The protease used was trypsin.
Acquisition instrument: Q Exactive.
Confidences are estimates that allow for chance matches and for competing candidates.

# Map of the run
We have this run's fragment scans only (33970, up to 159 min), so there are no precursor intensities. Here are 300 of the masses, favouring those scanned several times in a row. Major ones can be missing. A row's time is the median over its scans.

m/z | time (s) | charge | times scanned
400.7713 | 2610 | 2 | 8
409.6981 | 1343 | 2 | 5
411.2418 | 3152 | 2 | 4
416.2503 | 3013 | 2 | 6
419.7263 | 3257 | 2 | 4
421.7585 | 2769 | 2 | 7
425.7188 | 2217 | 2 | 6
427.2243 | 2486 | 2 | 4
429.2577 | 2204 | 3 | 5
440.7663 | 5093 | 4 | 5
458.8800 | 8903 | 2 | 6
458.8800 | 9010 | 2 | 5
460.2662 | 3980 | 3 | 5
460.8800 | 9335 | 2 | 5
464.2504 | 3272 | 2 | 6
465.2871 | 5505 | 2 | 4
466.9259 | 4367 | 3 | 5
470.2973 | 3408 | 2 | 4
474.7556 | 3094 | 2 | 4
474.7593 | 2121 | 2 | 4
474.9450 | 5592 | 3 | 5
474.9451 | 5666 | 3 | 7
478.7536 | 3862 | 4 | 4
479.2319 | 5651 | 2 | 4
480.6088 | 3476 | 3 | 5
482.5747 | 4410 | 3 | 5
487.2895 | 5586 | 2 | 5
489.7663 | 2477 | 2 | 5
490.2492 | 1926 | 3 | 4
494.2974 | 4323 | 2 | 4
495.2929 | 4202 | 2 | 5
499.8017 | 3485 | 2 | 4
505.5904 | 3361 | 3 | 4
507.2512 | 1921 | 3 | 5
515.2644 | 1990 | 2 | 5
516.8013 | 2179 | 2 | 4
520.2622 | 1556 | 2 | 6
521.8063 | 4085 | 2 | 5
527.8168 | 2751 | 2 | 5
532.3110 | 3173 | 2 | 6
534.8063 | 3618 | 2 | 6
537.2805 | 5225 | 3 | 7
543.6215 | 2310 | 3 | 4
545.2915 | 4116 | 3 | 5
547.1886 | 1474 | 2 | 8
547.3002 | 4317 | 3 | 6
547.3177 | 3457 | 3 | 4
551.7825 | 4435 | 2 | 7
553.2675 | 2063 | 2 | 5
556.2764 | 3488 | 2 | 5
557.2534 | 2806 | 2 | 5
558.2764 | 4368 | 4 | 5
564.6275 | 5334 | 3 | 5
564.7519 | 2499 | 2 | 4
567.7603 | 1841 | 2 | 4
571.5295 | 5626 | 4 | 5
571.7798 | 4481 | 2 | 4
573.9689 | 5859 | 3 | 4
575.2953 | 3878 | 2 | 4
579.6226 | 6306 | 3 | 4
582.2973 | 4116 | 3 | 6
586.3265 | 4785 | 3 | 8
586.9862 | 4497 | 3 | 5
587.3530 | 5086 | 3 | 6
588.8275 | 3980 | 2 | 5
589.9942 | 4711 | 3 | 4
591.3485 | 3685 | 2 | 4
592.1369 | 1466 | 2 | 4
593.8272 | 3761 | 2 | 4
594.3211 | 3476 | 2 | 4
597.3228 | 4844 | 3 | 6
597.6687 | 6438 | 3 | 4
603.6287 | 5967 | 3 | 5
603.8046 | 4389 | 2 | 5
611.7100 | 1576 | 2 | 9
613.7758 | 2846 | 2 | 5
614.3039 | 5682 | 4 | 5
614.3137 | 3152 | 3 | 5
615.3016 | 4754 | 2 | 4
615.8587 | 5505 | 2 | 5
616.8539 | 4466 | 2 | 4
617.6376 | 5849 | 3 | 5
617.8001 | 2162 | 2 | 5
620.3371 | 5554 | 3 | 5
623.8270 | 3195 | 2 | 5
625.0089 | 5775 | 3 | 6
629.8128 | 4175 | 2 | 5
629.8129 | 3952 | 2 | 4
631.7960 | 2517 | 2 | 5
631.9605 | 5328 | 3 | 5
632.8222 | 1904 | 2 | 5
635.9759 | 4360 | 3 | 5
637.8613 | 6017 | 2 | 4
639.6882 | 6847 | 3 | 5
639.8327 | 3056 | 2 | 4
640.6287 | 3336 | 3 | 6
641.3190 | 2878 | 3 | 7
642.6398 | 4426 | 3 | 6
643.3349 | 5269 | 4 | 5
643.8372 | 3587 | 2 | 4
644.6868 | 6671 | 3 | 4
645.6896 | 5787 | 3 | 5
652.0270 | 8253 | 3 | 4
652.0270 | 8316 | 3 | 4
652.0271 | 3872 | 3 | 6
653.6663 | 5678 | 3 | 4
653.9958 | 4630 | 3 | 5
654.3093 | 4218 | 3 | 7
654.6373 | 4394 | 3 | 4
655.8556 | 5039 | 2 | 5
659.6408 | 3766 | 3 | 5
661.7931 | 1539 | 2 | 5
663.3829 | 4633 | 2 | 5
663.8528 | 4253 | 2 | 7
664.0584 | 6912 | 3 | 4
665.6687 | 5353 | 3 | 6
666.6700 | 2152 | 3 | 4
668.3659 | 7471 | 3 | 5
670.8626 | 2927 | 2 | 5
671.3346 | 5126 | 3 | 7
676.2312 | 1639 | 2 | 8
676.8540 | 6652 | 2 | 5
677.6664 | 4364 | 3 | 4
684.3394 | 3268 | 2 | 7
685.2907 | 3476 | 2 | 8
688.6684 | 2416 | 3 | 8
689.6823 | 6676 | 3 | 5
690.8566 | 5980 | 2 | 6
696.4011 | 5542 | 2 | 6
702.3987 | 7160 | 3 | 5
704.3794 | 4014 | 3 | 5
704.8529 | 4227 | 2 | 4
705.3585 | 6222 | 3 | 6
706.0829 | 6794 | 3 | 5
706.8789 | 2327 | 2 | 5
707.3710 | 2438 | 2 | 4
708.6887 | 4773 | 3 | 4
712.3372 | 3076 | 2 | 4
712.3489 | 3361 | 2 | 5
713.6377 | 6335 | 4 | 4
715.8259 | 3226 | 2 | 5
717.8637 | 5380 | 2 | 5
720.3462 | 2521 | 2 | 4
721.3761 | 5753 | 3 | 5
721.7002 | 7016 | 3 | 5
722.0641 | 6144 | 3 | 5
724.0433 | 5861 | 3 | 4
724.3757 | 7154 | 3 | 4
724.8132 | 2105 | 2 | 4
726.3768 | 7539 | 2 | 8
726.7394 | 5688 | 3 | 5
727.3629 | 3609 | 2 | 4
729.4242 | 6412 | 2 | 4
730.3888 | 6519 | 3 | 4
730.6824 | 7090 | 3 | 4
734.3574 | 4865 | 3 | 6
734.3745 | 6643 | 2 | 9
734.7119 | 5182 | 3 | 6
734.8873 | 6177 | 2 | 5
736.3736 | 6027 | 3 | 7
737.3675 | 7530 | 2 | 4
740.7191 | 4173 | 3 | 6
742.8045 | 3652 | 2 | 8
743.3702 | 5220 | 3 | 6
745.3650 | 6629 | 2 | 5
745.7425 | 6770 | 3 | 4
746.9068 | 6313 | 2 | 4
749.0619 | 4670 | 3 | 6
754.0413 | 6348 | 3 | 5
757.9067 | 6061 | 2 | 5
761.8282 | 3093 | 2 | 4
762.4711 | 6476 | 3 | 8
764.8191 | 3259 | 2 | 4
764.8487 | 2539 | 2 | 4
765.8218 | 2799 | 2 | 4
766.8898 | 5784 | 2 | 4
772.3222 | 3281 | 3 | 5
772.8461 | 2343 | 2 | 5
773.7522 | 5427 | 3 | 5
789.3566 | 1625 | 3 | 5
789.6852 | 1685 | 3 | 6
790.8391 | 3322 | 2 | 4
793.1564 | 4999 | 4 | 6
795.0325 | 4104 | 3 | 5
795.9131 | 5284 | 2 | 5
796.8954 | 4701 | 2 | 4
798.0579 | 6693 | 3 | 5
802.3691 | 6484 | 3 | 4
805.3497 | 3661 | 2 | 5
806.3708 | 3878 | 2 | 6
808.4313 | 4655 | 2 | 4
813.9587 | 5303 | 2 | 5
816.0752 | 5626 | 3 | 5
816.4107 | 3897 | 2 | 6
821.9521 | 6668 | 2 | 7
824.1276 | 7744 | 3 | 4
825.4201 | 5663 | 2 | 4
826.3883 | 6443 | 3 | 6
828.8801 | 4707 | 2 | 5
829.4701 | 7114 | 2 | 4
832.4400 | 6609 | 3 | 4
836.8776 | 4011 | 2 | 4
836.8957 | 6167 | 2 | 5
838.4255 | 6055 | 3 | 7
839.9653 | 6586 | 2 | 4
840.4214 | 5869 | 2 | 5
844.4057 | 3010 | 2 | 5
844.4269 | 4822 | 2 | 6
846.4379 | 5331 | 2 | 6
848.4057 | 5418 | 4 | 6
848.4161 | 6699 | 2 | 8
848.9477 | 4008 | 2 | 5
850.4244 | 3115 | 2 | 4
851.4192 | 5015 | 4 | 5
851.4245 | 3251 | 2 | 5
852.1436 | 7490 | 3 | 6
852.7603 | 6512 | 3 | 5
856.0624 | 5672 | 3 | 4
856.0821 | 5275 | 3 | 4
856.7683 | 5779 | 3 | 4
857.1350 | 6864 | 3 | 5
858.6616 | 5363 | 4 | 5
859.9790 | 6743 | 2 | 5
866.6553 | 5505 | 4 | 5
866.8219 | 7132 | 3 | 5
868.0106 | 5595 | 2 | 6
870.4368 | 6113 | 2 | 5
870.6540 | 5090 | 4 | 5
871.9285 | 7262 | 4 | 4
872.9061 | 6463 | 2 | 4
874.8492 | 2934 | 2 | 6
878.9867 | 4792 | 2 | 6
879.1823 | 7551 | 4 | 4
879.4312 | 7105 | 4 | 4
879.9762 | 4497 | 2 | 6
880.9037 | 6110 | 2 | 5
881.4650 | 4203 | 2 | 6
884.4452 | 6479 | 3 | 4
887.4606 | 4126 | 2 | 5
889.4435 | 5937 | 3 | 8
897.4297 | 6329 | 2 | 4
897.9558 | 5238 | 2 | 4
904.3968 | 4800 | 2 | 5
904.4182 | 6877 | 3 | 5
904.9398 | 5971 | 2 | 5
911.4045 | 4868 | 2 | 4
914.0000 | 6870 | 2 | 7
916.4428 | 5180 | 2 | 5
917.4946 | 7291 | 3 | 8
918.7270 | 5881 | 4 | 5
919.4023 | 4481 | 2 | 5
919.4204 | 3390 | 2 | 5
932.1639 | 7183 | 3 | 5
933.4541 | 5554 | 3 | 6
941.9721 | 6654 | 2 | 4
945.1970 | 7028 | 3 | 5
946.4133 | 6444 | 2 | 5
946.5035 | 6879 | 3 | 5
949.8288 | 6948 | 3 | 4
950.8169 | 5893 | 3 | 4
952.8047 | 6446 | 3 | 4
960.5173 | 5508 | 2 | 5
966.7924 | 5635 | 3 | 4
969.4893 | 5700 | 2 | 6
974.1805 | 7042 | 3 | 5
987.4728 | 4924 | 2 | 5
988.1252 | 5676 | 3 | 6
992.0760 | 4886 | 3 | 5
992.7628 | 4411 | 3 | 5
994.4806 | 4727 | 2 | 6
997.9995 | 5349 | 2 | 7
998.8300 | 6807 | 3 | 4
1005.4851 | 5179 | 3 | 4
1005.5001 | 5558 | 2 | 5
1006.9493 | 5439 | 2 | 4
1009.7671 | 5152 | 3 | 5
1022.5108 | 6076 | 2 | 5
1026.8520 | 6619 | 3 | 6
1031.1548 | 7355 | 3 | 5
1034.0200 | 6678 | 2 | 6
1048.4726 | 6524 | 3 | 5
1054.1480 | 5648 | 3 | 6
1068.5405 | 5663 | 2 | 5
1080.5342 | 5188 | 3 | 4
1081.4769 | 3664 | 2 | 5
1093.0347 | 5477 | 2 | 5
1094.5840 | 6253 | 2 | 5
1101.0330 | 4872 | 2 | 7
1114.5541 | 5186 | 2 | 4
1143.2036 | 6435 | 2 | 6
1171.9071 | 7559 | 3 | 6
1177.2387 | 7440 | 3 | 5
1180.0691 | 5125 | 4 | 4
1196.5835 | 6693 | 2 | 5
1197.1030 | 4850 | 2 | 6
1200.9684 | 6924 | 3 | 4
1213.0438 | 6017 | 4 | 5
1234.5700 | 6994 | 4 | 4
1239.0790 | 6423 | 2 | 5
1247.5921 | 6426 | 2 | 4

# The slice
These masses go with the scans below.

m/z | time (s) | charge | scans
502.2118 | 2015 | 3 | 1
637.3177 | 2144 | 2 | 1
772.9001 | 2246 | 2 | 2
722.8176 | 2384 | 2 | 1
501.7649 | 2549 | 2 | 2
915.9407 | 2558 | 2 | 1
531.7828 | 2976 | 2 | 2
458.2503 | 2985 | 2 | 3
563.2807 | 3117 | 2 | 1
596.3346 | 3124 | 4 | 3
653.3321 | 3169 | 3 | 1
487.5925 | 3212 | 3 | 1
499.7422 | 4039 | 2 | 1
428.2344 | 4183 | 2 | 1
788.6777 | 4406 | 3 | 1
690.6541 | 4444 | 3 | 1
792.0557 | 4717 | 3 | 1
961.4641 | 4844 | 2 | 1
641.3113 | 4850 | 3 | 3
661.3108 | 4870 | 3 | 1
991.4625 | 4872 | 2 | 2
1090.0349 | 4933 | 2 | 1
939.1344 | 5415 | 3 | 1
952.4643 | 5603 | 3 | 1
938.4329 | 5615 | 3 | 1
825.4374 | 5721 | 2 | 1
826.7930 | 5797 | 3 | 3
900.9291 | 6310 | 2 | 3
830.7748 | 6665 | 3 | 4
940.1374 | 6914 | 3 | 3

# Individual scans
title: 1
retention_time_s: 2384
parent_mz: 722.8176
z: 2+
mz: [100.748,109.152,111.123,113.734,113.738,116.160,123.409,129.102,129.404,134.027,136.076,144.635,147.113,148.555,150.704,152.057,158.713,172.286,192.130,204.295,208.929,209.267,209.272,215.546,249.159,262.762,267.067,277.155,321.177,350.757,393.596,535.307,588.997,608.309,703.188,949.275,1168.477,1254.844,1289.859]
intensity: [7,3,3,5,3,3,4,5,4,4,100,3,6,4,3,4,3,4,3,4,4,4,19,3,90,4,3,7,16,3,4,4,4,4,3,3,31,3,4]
ID: no confident match

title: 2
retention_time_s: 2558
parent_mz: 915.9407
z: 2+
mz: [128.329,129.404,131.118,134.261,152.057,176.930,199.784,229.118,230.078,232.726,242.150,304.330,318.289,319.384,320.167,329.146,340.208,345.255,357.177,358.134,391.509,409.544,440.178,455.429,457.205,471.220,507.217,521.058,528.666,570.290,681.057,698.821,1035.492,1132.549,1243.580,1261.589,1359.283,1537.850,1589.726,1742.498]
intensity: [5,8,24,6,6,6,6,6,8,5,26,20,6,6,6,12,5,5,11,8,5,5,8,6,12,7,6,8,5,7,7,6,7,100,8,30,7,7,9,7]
ID: IQDNVEPNTTQSDLEK
Conf.: 90%
Annotated peaks: 1035.49 is y9, 1132.55 is y10, 1261.59 is y11, 1589.73 is y14, 242.15 is b2, 357.18 is b3, 471.22 is b4, 570.29 is b5, 1243.58 is y11-H2O, 229.12 is int. VE, 230.08 is int. DN, 329.15 is int. DNV, 358.13 is int. QDN, 457.21 is int. QDNV

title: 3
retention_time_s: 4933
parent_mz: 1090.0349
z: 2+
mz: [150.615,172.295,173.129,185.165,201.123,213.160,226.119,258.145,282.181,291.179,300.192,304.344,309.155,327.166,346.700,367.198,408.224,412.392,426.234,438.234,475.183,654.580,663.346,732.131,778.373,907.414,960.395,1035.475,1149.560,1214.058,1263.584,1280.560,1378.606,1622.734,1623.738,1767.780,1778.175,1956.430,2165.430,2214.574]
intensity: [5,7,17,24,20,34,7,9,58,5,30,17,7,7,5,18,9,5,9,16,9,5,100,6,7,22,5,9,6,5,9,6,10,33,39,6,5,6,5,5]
ID: VVSIGSPFEDLQEDPQAGYK
Conf.: 90%
Annotated peaks: 367.20 is y3, 438.23 is y4, 663.35 is y6, 778.37 is y7, 907.41 is y8, 1035.48 is y9, 1263.58 is y11, 258.15 is int. SIG, 282.18 is int. VSI-H2O, 300.19 is int. VSI

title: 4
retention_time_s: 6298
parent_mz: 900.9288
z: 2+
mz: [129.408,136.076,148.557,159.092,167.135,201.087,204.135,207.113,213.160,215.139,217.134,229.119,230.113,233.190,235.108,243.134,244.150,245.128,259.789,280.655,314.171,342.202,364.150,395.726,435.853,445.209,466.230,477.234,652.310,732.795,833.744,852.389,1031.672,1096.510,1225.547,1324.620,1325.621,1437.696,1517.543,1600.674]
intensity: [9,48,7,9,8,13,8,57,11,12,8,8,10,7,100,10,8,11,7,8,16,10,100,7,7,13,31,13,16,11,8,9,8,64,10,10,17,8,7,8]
ID: YAEIVEPFEAWFDGK
Conf.: 99%
Annotated peaks: 204.14 is y2, 466.23 is y4, 652.31 is y5, 852.39 is y7, 1096.51 is y9, 1225.55 is y10, 1324.62 is y11, 1437.70 is y12, 235.11 is b2, 364.15 is b3, 477.23 is b4, 207.11 is a2, 201.09 is int. AE, 213.16 is int. IV, 215.14 is int. EI-CO, 217.13 is int. PF-CO, 229.12 is int. VE, 243.13 is int. EI, 245.13 is int. PF, 314.17 is int. AEI, 342.20 is int. EIV, 445.21 is int. PFEA, 136.08 is imm(Y), 159.09 is imm(W)

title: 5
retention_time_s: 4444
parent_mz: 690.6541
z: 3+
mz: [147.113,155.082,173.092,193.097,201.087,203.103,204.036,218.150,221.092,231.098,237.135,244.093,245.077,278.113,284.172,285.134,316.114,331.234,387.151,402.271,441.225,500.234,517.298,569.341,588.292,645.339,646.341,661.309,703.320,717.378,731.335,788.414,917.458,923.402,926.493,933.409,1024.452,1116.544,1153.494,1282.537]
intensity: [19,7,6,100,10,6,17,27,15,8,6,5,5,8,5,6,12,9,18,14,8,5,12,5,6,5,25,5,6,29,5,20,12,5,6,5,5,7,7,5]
ID: GYGFVHFDTEEAAEDAIAK
Conf.: 99%
Annotated peaks: 147.11 is y1, 218.15 is y2, 331.23 is y3, 402.27 is y4, 517.30 is y5, 646.34 is y6, 717.38 is y7, 788.41 is y8, 917.46 is y9, 221.09 is b2, 278.11 is b3, 661.31 is b6, 923.40 is b8, 1024.45 is b9, 1153.49 is b10, 1282.54 is b11, 193.10 is a2, 173.09 is int. EA-CO, 201.09 is int. EA, 203.10 is int. TE-CO, 231.10 is int. TE, 237.14 is int. VH, 245.08 is int. ED, 285.13 is int. HF, 316.11 is int. AED, 387.15 is int. AAED, 441.23 is int. GFVH

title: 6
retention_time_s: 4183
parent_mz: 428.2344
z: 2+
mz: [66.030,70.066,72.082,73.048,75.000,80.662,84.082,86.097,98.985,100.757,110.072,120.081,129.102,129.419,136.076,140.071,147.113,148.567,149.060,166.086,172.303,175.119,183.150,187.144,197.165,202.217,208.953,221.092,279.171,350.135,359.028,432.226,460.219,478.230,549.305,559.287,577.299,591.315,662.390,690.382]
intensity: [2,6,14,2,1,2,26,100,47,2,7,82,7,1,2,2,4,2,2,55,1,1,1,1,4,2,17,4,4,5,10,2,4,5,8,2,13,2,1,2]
ID: KGYEVLF
Conf.: 85%
Annotated peaks: 166.09 is y1, 279.17 is y2, 478.23 is b4, 577.30 is b5, 690.38 is b6, 460.22 is b4-H2O, 559.29 is b5-H2O, 549.31 is a5, 662.39 is a6, 221.09 is int. GY, 350.14 is int. GYE, 72.08 is imm(V), 84.08 is imm(K-NH3), 86.10 is imm(L/I), 120.08 is imm(F), 136.08 is imm(Y)

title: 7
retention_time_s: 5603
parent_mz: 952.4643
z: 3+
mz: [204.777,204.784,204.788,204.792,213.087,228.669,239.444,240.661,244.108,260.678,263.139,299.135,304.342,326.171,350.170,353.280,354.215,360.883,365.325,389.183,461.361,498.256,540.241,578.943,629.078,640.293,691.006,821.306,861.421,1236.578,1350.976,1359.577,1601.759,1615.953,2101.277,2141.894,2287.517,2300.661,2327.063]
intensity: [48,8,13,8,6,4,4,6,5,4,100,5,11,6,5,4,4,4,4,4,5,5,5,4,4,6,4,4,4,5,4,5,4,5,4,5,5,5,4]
ID: none found

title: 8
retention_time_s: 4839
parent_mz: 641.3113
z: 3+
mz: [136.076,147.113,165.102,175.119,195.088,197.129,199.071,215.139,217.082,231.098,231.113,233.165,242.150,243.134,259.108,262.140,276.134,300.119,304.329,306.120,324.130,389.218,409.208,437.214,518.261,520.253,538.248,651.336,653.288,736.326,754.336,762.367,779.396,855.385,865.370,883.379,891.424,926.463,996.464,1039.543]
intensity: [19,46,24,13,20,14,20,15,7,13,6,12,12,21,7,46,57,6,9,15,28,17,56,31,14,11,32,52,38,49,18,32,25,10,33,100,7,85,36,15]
ID: HGELTDTEIFQLEFDK
Conf.: 99%
Annotated peaks: 147.11 is y1, 262.14 is y2, 409.21 is y3, 538.25 is y4, 651.34 is y5, 779.40 is y6, 926.46 is y7, 1039.54 is y8, 195.09 is b2, 324.13 is b3, 437.21 is b4, 653.29 is b6, 754.34 is b7, 883.38 is b8, 996.46 is b9, 762.37 is y6-NH3, 306.12 is b3-H2O, 520.25 is b5-H2O, 736.33 is b7-H2O, 865.37 is b8-H2O, 855.39 is a8, 197.13 is int. LT-H2O, 199.07 is int. TD-H2O, 215.14 is int. LT, 217.08 is int. TD, 231.10 is int. TE, 242.15 is int. QL, 243.13 is int. EL, 276.13 is int. FQ, 389.22 is int. IFQ, 518.26 is int. EIFQ

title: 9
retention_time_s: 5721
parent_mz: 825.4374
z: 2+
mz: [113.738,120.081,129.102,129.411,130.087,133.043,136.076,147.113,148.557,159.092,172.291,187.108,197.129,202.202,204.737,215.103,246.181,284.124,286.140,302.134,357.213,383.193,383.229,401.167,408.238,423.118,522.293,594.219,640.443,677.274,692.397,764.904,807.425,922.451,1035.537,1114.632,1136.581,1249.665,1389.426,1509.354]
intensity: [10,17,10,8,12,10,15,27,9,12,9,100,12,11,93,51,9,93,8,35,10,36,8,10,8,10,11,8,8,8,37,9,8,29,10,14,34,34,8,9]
ID: DVSVLTIDDGIFEVK
Conf.: 99%
Annotated peaks: 147.11 is y1, 246.18 is y2, 522.29 is y4, 692.40 is y6, 807.43 is y7, 922.45 is y8, 1035.54 is y9, 1136.58 is y10, 1249.67 is y11, 215.10 is b2, 302.13 is b3, 129.10 is y1-H2O, 130.09 is y1-NH3, 357.21 is y3-H2O, 284.12 is b3-H2O, 383.19 is b4-H2O, 187.11 is a2, 286.14 is int. DGI, 401.17 is int. IDDG, 120.08 is imm(F)

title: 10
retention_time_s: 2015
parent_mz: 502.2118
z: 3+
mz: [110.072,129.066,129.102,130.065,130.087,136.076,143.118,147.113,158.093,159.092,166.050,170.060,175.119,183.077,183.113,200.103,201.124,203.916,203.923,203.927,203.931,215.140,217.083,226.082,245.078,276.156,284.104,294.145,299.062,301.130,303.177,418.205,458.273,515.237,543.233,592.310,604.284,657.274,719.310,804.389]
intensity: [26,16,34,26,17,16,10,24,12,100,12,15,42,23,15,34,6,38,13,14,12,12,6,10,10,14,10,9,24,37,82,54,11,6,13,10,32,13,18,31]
ID: YHNGANEDWDGAR
Conf.: 99%
Annotated peaks: 175.12 is y1, 303.18 is y3, 418.21 is y4, 604.28 is y5, 719.31 is y6, 301.13 is b2, 543.23 is b5, 657.27 is b6, 158.09 is y1-NH3, 515.24 is a5, 129.07 is int. GA, 217.08 is int. ED-CO, 245.08 is int. ED, 110.07 is imm(H), 136.08 is imm(Y), 159.09 is imm(W)

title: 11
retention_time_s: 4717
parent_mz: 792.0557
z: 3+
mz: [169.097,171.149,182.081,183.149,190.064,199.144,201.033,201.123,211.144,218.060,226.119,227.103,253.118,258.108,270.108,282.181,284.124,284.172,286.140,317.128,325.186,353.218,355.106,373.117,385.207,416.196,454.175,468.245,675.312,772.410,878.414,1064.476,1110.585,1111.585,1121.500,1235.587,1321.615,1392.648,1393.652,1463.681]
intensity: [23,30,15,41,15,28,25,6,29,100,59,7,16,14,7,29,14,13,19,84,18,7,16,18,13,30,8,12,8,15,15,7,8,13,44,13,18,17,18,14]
ID: GC(cam)VVVGEPIAASLGADGTSYWHK
Conf.: 90%
Annotated peaks: 284.17 is y2, 878.41 is y7, 1064.48 is y9, 1121.50 is y10, 1321.62 is y12, 1392.65 is y13, 1463.68 is y14, 218.06 is b2, 317.13 is b3, 416.20 is b4, 190.06 is a2, 171.15 is int. VV-CO, 183.15 is int. PI-CO, 199.14 is int. VV, 201.12 is int. SL, 211.14 is int. PI, 227.10 is int. EP, 282.18 is int. PIA, 284.12 is int. GEP, 286.14 is int. VGE, 353.22 is int. PIAA, 385.21 is int. VVGE, 1393.65 is y13 isotope

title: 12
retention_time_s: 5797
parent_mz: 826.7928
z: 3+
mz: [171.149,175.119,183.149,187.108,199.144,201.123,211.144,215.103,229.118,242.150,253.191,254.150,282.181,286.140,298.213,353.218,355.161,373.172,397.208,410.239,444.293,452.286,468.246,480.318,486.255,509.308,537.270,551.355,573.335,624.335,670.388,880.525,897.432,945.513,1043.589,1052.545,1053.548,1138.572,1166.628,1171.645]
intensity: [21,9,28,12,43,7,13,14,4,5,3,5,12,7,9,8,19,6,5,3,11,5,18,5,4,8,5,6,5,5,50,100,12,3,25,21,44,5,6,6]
ID: VVVPLAAGVDASDLQYPIPEGVLR
Conf.: 90%
Annotated peaks: 175.12 is y1, 444.29 is y4, 573.34 is y5, 670.39 is y6, 880.53 is y8, 1043.59 is y9, 1171.65 is y10, 199.14 is b2, 298.21 is b3, 171.15 is a2, 183.15 is int. PL-CO, 187.11 is int. VD-CO, 201.12 is int. DL-CO, 211.14 is int. PL, 215.10 is int. VD, 229.12 is int. DL, 242.15 is int. LQ, 282.18 is int. PLA, 286.14 is int. VDA, 353.22 is int. PLAA, 373.17 is int. VDAS, 397.21 is int. IPEG, 410.24 is int. PLAAG, 509.31 is int. PLAAGV

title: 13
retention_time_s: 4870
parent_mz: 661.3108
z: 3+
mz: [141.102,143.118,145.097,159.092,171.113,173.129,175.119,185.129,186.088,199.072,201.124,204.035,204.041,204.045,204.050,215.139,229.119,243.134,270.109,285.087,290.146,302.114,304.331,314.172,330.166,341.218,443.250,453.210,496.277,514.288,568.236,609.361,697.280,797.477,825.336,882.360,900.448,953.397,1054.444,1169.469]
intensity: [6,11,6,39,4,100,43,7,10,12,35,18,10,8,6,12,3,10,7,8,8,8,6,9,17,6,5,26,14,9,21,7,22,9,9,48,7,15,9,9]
ID: TVELALWDTAGQEDYDR
Conf.: 99%
Annotated peaks: 175.12 is y1, 290.15 is y2, 453.21 is y3, 568.24 is y4, 697.28 is y5, 825.34 is y6, 882.36 is y7, 953.40 is y8, 1054.44 is y9, 1169.47 is y10, 201.12 is b2, 330.17 is b3, 443.25 is b4, 514.29 is b5, 496.28 is b5-H2O, 609.36 is b6-H2O, 173.13 is a2, 185.13 is int. LA, 186.09 is int. GQ, 215.14 is int. EL-CO, 229.12 is int. VE, 243.13 is int. EL, 302.11 is int. WD, 314.17 is int. ELA, 159.09 is imm(W)

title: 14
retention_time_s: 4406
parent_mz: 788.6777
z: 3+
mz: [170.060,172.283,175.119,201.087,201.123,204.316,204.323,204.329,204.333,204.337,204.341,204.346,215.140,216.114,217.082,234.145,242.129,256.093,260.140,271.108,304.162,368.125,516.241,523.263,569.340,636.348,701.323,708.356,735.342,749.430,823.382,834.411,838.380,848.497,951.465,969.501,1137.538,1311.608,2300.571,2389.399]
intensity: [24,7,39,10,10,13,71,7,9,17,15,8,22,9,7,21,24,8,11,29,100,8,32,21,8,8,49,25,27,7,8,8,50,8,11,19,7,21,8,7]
ID: WTDGTDVDYSSWLHGQPDER
Conf.: 90%
Annotated peaks: 175.12 is y1, 304.16 is y2, 516.24 is y4, 701.32 is y6, 838.38 is y7, 951.47 is y8, 1137.54 is y9, 1311.61 is y11, 260.14 is a2, 217.08 is int. TD

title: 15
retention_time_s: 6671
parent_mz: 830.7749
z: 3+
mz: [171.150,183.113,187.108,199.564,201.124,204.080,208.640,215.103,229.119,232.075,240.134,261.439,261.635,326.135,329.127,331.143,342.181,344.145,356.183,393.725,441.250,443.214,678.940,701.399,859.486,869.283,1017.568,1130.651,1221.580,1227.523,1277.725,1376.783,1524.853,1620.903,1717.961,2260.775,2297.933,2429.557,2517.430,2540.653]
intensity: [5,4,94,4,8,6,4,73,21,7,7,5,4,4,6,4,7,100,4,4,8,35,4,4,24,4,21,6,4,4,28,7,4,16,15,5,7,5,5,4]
ID: DVEVVC(cam)APPFVFLSEVQGSLR(me)K
Conf.: 25%
Other possibilities: DVEVVC(cam)APPFVFLSE(me)VQGSLRK (15%)
Annotated peaks (top candidate): 1017.57 is y9, 1130.65 is y10, 1277.73 is y11, 1376.78 is y12, 1620.90 is y14, 1717.96 is y15, 859.49 is y15^2, 215.10 is b2, 344.15 is b3, 443.21 is b4, 326.14 is b3-H2O, 187.11 is a2, 183.11 is int. LS-H2O, 201.12 is int. LS, 204.08 is int. C(cam)A-CO, 229.12 is int. VE, 232.08 is int. C(cam)A, 329.13 is int. C(cam)AP, 331.14 is int. VC(cam)A, 342.18 is int. PPF, 441.25 is int. PPFV, 701.40 is int. PPFVFL

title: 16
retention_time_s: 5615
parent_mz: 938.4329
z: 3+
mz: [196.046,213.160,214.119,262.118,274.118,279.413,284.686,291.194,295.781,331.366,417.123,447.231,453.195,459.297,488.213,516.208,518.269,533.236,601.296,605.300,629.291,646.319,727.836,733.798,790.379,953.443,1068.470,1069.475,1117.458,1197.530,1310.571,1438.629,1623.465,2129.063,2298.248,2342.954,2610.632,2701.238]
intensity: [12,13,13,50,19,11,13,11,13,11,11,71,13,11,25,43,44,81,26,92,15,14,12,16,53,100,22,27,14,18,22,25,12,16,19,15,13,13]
ID: GDFNVILVDWSEGANQDYGQSAGNTR
Conf.: 90%
Annotated peaks: 447.23 is y4, 518.27 is y5, 605.30 is y6, 790.38 is y8, 953.44 is y9, 1068.47 is y10, 1310.57 is y12, 1438.63 is y14, 533.24 is b5, 646.32 is b6, 516.21 is b5-NH3, 629.29 is b6-NH3, 213.16 is int. VI, 214.12 is int. NV, 262.12 is int. FN, 274.12 is int. WS, 488.21 is int. VDWS, 1069.48 is y10 isotope

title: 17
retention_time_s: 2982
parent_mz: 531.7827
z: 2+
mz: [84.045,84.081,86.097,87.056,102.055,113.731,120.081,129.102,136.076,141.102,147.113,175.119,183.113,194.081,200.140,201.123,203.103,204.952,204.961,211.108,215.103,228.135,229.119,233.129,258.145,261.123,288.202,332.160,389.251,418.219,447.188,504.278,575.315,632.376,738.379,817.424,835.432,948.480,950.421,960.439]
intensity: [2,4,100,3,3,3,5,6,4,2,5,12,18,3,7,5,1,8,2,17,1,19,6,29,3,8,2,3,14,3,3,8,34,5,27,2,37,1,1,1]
ID: LNPYADTLR
Conf.: 99%
Annotated peaks: 175.12 is y1, 288.20 is y2, 389.25 is y3, 504.28 is y4, 575.32 is y5, 738.38 is y6, 835.43 is y7, 418.22 is y7^2, 228.14 is b2, 817.42 is y7-H2O, 211.11 is b2-NH3, 200.14 is a2, 233.13 is int. PY-CO, 261.12 is int. PY, 332.16 is int. PYA, 447.19 is int. PYAD, 86.10 is imm(L/I), 87.06 is imm(N), 136.08 is imm(Y)

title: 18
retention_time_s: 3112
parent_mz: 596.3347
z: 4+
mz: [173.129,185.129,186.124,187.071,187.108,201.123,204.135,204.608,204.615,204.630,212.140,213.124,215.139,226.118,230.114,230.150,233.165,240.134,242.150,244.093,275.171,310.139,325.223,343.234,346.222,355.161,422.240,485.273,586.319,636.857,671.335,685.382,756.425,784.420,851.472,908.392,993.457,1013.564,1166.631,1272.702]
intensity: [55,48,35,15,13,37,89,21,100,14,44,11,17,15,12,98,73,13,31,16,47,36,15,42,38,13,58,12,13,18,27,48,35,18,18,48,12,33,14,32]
ID: unknown

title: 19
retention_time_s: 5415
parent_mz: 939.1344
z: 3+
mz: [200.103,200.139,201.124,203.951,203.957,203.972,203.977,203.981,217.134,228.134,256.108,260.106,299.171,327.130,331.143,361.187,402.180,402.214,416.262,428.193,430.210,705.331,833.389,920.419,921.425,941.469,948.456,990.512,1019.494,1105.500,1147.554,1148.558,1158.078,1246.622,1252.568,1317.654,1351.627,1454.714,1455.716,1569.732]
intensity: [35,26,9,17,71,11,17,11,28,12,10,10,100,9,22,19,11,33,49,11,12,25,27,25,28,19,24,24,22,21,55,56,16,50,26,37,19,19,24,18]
ID: VAQMASFISPLTDHAVGAASQMADIQR
Conf.: 90%
Annotated peaks: 416.26 is y3, 948.46 is y8, 1019.49 is y9, 1147.55 is y11, 1246.62 is y12, 1317.65 is y13, 1454.71 is y14, 1569.73 is y15, 1158.08 is y22^2, 299.17 is b3, 430.21 is b4, 402.21 is a4, 200.10 is int. GAA, 228.13 is int. AVG, 331.14 is int. AQM, 402.18 is int. AQMA, 1148.56 is y11 isotope, 1455.72 is y14 isotope

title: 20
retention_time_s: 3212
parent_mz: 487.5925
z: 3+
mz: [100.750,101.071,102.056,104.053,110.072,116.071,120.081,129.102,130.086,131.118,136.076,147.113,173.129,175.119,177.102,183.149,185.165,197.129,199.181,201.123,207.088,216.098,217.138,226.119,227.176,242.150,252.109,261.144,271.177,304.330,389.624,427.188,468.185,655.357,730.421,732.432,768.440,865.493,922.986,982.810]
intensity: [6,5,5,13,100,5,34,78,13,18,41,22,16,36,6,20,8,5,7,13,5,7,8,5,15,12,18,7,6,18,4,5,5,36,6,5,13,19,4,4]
ID: HNTDKPLGFYIR
Conf.: 99%
Annotated peaks: 175.12 is y1, 655.36 is y5, 768.44 is y6, 865.49 is y7, 252.11 is b2, 468.19 is b4, 271.18 is y2-NH3, 216.10 is int. NT, 110.07 is imm(H), 120.08 is imm(F), 136.08 is imm(Y)

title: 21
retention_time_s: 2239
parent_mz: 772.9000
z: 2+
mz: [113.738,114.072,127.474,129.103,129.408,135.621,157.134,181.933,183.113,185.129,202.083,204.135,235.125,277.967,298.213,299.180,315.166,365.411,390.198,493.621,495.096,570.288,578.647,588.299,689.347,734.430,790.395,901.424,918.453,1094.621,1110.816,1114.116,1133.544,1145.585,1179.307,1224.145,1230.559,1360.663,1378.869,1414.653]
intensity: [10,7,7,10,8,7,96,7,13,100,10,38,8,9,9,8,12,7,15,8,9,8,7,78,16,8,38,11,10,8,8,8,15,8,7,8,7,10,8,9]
ID: AILNSQQTTPTGEGK
Conf.: 99%
Annotated peaks: 204.14 is y2, 390.20 is y4, 588.30 is y6, 689.35 is y7, 790.40 is y8, 918.45 is y9, 1133.54 is y11, 1360.66 is y13, 185.13 is b2, 298.21 is b3, 129.10 is y1-H2O, 315.17 is y3-H2O, 570.29 is y6-H2O, 901.42 is y9-NH3, 1230.56 is y12-NH3, 157.13 is a2, 202.08 is int. NS

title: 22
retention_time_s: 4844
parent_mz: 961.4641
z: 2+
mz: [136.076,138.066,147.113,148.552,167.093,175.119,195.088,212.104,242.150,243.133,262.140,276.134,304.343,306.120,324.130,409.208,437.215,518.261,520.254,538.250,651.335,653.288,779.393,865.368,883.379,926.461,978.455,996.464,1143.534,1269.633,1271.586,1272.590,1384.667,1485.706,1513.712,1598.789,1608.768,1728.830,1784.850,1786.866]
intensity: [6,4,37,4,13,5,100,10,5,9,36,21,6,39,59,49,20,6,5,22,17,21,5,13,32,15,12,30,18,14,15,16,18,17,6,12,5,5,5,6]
Same neutral mass as scan 8, in a different charge state and at about the same time. The peaks in common include scan 8's b9, y1, y2, y3, y4, y5, y6 and y7.
ID: HGELTDTEIFQLEFDK
Conf.: 99%
Annotated peaks: 147.11 is y1, 262.14 is y2, 409.21 is y3, 538.25 is y4, 651.34 is y5, 779.39 is y6, 926.46 is y7, 1269.63 is y10, 1485.71 is y12, 1598.79 is y13, 1784.85 is y15, 195.09 is b2, 324.13 is b3, 437.22 is b4, 653.29 is b6, 883.38 is b8, 996.46 is b9, 1143.53 is b10, 1271.59 is b11, 1384.67 is b12, 1513.71 is b13, 306.12 is b3-H2O, 520.25 is b5-H2O, 865.37 is b8-H2O, 978.46 is b9-H2O, 167.09 is a2, 242.15 is int. QL, 243.13 is int. EL, 276.13 is int. FQ, 518.26 is int. EIFQ, 1272.59 is b11 isotope

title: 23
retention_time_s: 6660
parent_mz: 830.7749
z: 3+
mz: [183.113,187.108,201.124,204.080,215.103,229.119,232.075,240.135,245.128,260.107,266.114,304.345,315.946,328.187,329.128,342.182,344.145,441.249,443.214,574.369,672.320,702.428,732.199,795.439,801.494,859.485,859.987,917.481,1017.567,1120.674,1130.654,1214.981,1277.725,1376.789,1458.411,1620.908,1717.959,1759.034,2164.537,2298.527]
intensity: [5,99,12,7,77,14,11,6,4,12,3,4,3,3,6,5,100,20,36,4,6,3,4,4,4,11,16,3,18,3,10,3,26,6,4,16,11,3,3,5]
ID: DVEVVC(cam)APPFVFLSEVQGSLR(me)K
Conf.: 80%
Annotated peaks: 574.37 is y5, 702.43 is y6, 801.49 is y7, 1017.57 is y9, 1130.65 is y10, 1277.73 is y11, 1376.79 is y12, 1620.91 is y14, 1717.96 is y15, 859.49 is y15^2, 215.10 is b2, 344.15 is b3, 443.21 is b4, 187.11 is a2, 183.11 is int. LS-H2O, 201.12 is int. LS, 204.08 is int. C(cam)A-CO, 229.12 is int. VE, 232.08 is int. C(cam)A, 245.13 is int. PF, 260.11 is int. VC(cam), 328.19 is int. VEV, 329.13 is int. C(cam)AP, 342.18 is int. PPF, 441.25 is int. PPFV, 859.99 is y15^2 isotope

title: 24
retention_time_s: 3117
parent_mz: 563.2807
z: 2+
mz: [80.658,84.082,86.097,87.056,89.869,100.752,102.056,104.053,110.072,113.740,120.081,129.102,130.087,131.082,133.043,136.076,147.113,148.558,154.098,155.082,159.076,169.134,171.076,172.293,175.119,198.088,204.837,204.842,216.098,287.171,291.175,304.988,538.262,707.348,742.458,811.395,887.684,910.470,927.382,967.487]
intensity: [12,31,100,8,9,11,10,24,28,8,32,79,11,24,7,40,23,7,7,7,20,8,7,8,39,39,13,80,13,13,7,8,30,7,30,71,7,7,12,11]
ID: ASGVSSVFTDR
Conf.: 90%
Annotated peaks: 175.12 is y1, 538.26 is y4, 811.40 is y7, 910.47 is y8, 967.49 is y9, 159.08 is b2, 216.10 is b3, 198.09 is b3-H2O, 131.08 is a2, 120.08 is imm(F)

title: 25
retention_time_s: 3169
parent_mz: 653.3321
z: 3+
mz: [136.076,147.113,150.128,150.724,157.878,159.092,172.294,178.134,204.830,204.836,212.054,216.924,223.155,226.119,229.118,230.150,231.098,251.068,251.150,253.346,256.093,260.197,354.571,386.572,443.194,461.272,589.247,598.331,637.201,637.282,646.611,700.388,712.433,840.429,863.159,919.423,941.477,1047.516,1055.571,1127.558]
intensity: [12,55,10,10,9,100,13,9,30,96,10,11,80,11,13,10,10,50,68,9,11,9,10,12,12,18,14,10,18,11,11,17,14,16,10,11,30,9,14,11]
ID: KTEVEIMWTNQHGTGVK
Conf.: 99%
Annotated peaks: 147.11 is y1, 461.27 is y5, 598.33 is y6, 840.43 is y8, 941.48 is y9, 1127.56 is y10, 230.15 is b2, 700.39 is b6, 159.09 is imm(W)

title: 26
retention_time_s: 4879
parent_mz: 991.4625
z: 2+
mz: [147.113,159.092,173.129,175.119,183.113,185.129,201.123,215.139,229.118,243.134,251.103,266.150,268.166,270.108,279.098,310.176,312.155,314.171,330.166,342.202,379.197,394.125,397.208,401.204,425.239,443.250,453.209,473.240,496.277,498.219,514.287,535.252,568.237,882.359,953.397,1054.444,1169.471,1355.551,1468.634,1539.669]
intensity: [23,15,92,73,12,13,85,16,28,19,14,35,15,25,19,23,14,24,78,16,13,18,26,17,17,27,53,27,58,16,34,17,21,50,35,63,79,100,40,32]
Same neutral mass as scan 13, at another charge and at about the same time. Recurring here: scan 13's b5, y1, y3, y4, y7, y8, y9 and y10.
ID: TVELALWDTAGQEDYDR
Conf.: 99%
Annotated peaks: 175.12 is y1, 453.21 is y3, 568.24 is y4, 882.36 is y7, 953.40 is y8, 1054.44 is y9, 1169.47 is y10, 1355.55 is y11, 1468.63 is y12, 1539.67 is y13, 201.12 is b2, 330.17 is b3, 443.25 is b4, 514.29 is b5, 183.11 is b2-H2O, 312.16 is b3-H2O, 425.24 is b4-H2O, 496.28 is b5-H2O, 173.13 is a2, 185.13 is int. LA, 215.14 is int. EL-CO, 229.12 is int. VE, 243.13 is int. EL, 251.10 is int. DY-CO, 279.10 is int. DY, 314.17 is int. ELA, 342.20 is int. VEL, 394.13 is int. DYD, 159.09 is imm(W)

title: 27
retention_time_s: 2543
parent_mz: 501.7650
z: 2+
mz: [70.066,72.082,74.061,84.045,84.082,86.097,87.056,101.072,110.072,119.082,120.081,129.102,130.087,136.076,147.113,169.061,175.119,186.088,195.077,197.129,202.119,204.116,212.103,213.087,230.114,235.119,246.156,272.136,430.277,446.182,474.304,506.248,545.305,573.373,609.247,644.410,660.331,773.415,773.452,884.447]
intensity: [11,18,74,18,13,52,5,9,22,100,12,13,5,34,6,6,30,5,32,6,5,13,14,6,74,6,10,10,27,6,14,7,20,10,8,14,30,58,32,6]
ID: TQLDDAIAR
Conf.: 99%
Annotated peaks: 175.12 is y1, 246.16 is y2, 430.28 is y4, 545.31 is y5, 660.33 is y6, 773.42 is y7, 230.11 is b2, 884.45 is y8-NH3, 212.10 is b2-H2O, 213.09 is b2-NH3, 74.06 is a1, 202.12 is a2, 84.05 is imm(Q-NH3), 86.10 is imm(L/I), 101.07 is imm(Q)

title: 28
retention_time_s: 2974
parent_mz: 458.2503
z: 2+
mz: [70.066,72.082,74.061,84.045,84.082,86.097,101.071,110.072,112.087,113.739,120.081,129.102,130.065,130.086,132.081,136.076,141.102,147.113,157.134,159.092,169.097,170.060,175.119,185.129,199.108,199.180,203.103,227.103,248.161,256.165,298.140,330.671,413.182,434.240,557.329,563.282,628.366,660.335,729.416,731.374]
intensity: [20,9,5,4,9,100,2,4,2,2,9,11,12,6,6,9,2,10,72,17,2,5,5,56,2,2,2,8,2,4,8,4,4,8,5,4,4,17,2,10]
ID: ALAPEWTK
Conf.: 99%
Annotated peaks: 147.11 is y1, 248.16 is y2, 434.24 is y3, 563.28 is y4, 660.34 is y5, 330.67 is y5^2, 731.37 is y6, 185.13 is b2, 256.17 is b3, 129.10 is y1-H2O, 130.09 is y1-NH3, 157.13 is a2, 141.10 is int. AP-CO, 169.10 is int. AP, 199.11 is int. PE-CO, 227.10 is int. PE, 298.14 is int. APE, 413.18 is int. PEW, 70.07 is imm(P), 74.06 is imm(T), 84.05 is imm(E-H2O), 84.08 is imm(K-NH3), 86.10 is imm(L/I), 159.09 is imm(W)

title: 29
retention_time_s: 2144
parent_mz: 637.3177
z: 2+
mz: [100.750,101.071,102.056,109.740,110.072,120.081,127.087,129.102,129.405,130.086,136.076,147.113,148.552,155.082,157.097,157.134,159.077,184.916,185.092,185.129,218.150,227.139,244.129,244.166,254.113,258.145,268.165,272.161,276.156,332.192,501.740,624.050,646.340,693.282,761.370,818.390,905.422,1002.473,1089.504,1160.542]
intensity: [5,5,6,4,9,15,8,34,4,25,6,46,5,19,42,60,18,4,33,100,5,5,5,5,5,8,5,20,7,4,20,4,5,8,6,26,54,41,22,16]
ID: IASPSGDQELEK
Conf.: 99%
Annotated peaks: 147.11 is y1, 276.16 is y2, 646.34 is y5, 761.37 is y6, 818.39 is y7, 905.42 is y8, 1002.47 is y9, 501.74 is y9^2, 1089.50 is y10, 1160.54 is y11, 185.13 is b2, 272.16 is b3, 129.10 is y1-H2O, 130.09 is y1-NH3, 258.15 is y2-H2O, 157.13 is a2, 244.17 is a3, 157.10 is int. SP-CO, 159.08 is int. AS, 185.09 is int. SP, 101.07 is imm(Q), 102.06 is imm(E)

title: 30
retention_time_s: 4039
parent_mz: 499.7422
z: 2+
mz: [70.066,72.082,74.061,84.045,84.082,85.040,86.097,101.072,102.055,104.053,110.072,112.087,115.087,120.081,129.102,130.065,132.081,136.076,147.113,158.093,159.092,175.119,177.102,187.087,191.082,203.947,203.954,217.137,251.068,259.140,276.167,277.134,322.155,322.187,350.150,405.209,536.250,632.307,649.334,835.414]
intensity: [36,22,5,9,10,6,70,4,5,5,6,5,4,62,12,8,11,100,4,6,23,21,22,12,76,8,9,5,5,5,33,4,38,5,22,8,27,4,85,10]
ID: YWLMETR
Conf.: 99%
Annotated peaks: 175.12 is y1, 276.17 is y2, 405.21 is y3, 536.25 is y4, 649.33 is y5, 835.41 is y6, 350.15 is b2, 158.09 is y1-NH3, 259.14 is y2-NH3, 632.31 is y5-NH3, 322.16 is a2, 74.06 is imm(T), 84.05 is imm(E-H2O), 86.10 is imm(L/I), 102.06 is imm(E), 104.05 is imm(M), 112.09 is imm(R-NH3), 136.08 is imm(Y), 159.09 is imm(W)

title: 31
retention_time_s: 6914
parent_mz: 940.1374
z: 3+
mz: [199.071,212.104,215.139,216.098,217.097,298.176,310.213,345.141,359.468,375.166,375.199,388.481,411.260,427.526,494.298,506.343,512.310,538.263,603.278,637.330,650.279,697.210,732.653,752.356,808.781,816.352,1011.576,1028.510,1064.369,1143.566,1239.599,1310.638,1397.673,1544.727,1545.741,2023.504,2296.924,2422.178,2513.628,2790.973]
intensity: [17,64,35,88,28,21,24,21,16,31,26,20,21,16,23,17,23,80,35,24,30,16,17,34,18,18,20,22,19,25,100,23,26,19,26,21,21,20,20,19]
ID: SQETGFPSLITIFSAPNYLDVYNNK
Conf.: 99%
Annotated peaks: 375.20 is y3, 538.26 is y4, 637.33 is y5, 752.36 is y6, 1028.51 is y8, 1239.60 is y10, 1310.64 is y11, 1397.67 is y12, 1544.73 is y13, 216.10 is b2, 345.14 is b3, 650.28 is b6, 199.07 is b2-NH3, 816.35 is b8-H2O, 1143.57 is b11-H2O, 212.10 is int. PN, 215.14 is int. IT, 298.18 is int. PSL, 375.17 is int. PNY, 411.26 is int. PSLI, 512.31 is int. PSLIT, 603.28 is int. PNYLD, 1545.74 is y13 isotope

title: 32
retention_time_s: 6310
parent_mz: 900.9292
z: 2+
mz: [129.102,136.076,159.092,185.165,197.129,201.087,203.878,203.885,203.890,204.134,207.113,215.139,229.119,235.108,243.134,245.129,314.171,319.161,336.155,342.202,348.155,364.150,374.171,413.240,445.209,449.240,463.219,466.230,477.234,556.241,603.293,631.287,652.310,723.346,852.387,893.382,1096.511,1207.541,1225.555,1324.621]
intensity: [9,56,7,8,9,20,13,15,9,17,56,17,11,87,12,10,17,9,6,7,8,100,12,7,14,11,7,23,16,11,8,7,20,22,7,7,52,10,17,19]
The same precursor as scan 4 and at about the same time. Recurring here: scan 4's b4, y2, y4, y5, y7, y9, y10 and y11.
ID: YAEIVEPFEAWFDGK
Conf.: 99%
Annotated peaks: 204.13 is y2, 319.16 is y3, 466.23 is y4, 652.31 is y5, 723.35 is y6, 852.39 is y7, 1096.51 is y9, 1225.56 is y10, 1324.62 is y11, 235.11 is b2, 364.15 is b3, 477.23 is b4, 129.10 is y1-H2O, 1207.54 is y10-H2O, 207.11 is a2, 336.16 is a3, 449.24 is a4, 201.09 is int. AE, 215.14 is int. EI-CO, 229.12 is int. VE, 243.13 is int. EI, 245.13 is int. PF, 314.17 is int. AEI, 342.20 is int. EIV, 348.16 is int. FEA, 374.17 is int. EPF, 413.24 is int. AEIV, 445.21 is int. PFEA, 631.29 is int. PFEAW, 136.08 is imm(Y), 159.09 is imm(W)

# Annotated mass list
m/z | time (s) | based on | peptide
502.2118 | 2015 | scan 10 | YHNGANEDWDGAR
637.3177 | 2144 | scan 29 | IASPSGDQELEK
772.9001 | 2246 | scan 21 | AILNSQQTTPTGEGK
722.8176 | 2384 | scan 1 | no label
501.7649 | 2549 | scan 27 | TQLDDAIAR
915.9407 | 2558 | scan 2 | IQDNVEPNTTQSDLEK
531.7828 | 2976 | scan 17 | LNPYADTLR
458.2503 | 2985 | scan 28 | ALAPEWTK
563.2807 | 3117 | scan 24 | ASGVSSVFTDR
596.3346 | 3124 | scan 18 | no label
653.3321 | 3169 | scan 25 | KTEVEIMWTNQHGTGVK
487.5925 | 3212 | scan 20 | HNTDKPLGFYIR
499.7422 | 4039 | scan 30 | YWLMETR
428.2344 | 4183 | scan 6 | KGYEVLF
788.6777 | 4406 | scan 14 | WTDGTDVDYSSWLHGQPDER
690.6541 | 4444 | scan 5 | GYGFVHFDTEEAAEDAIAK
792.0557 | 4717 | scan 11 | GC(cam)VVVGEPIAASLGADGTSYWHK
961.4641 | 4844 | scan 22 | HGELTDTEIFQLEFDK
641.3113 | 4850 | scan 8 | HGELTDTEIFQLEFDK
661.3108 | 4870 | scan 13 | TVELALWDTAGQEDYDR
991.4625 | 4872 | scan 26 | TVELALWDTAGQEDYDR
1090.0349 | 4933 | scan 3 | VVSIGSPFEDLQEDPQAGYK
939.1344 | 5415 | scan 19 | VAQMASFISPLTDHAVGAASQMADIQR
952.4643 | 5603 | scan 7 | no label
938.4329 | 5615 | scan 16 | GDFNVILVDWSEGANQDYGQSAGNTR
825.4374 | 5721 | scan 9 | DVSVLTIDDGIFEVK
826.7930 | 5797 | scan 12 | VVVPLAAGVDASDLQYPIPEGVLR
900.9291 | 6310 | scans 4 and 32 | YAEIVEPFEAWFDGK
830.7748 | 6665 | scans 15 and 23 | DVEVVC(cam)APPFVFLSEVQGSLR(me)K (uncertain)
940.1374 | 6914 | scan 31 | SQETGFPSLITIFSAPNYLDVYNNK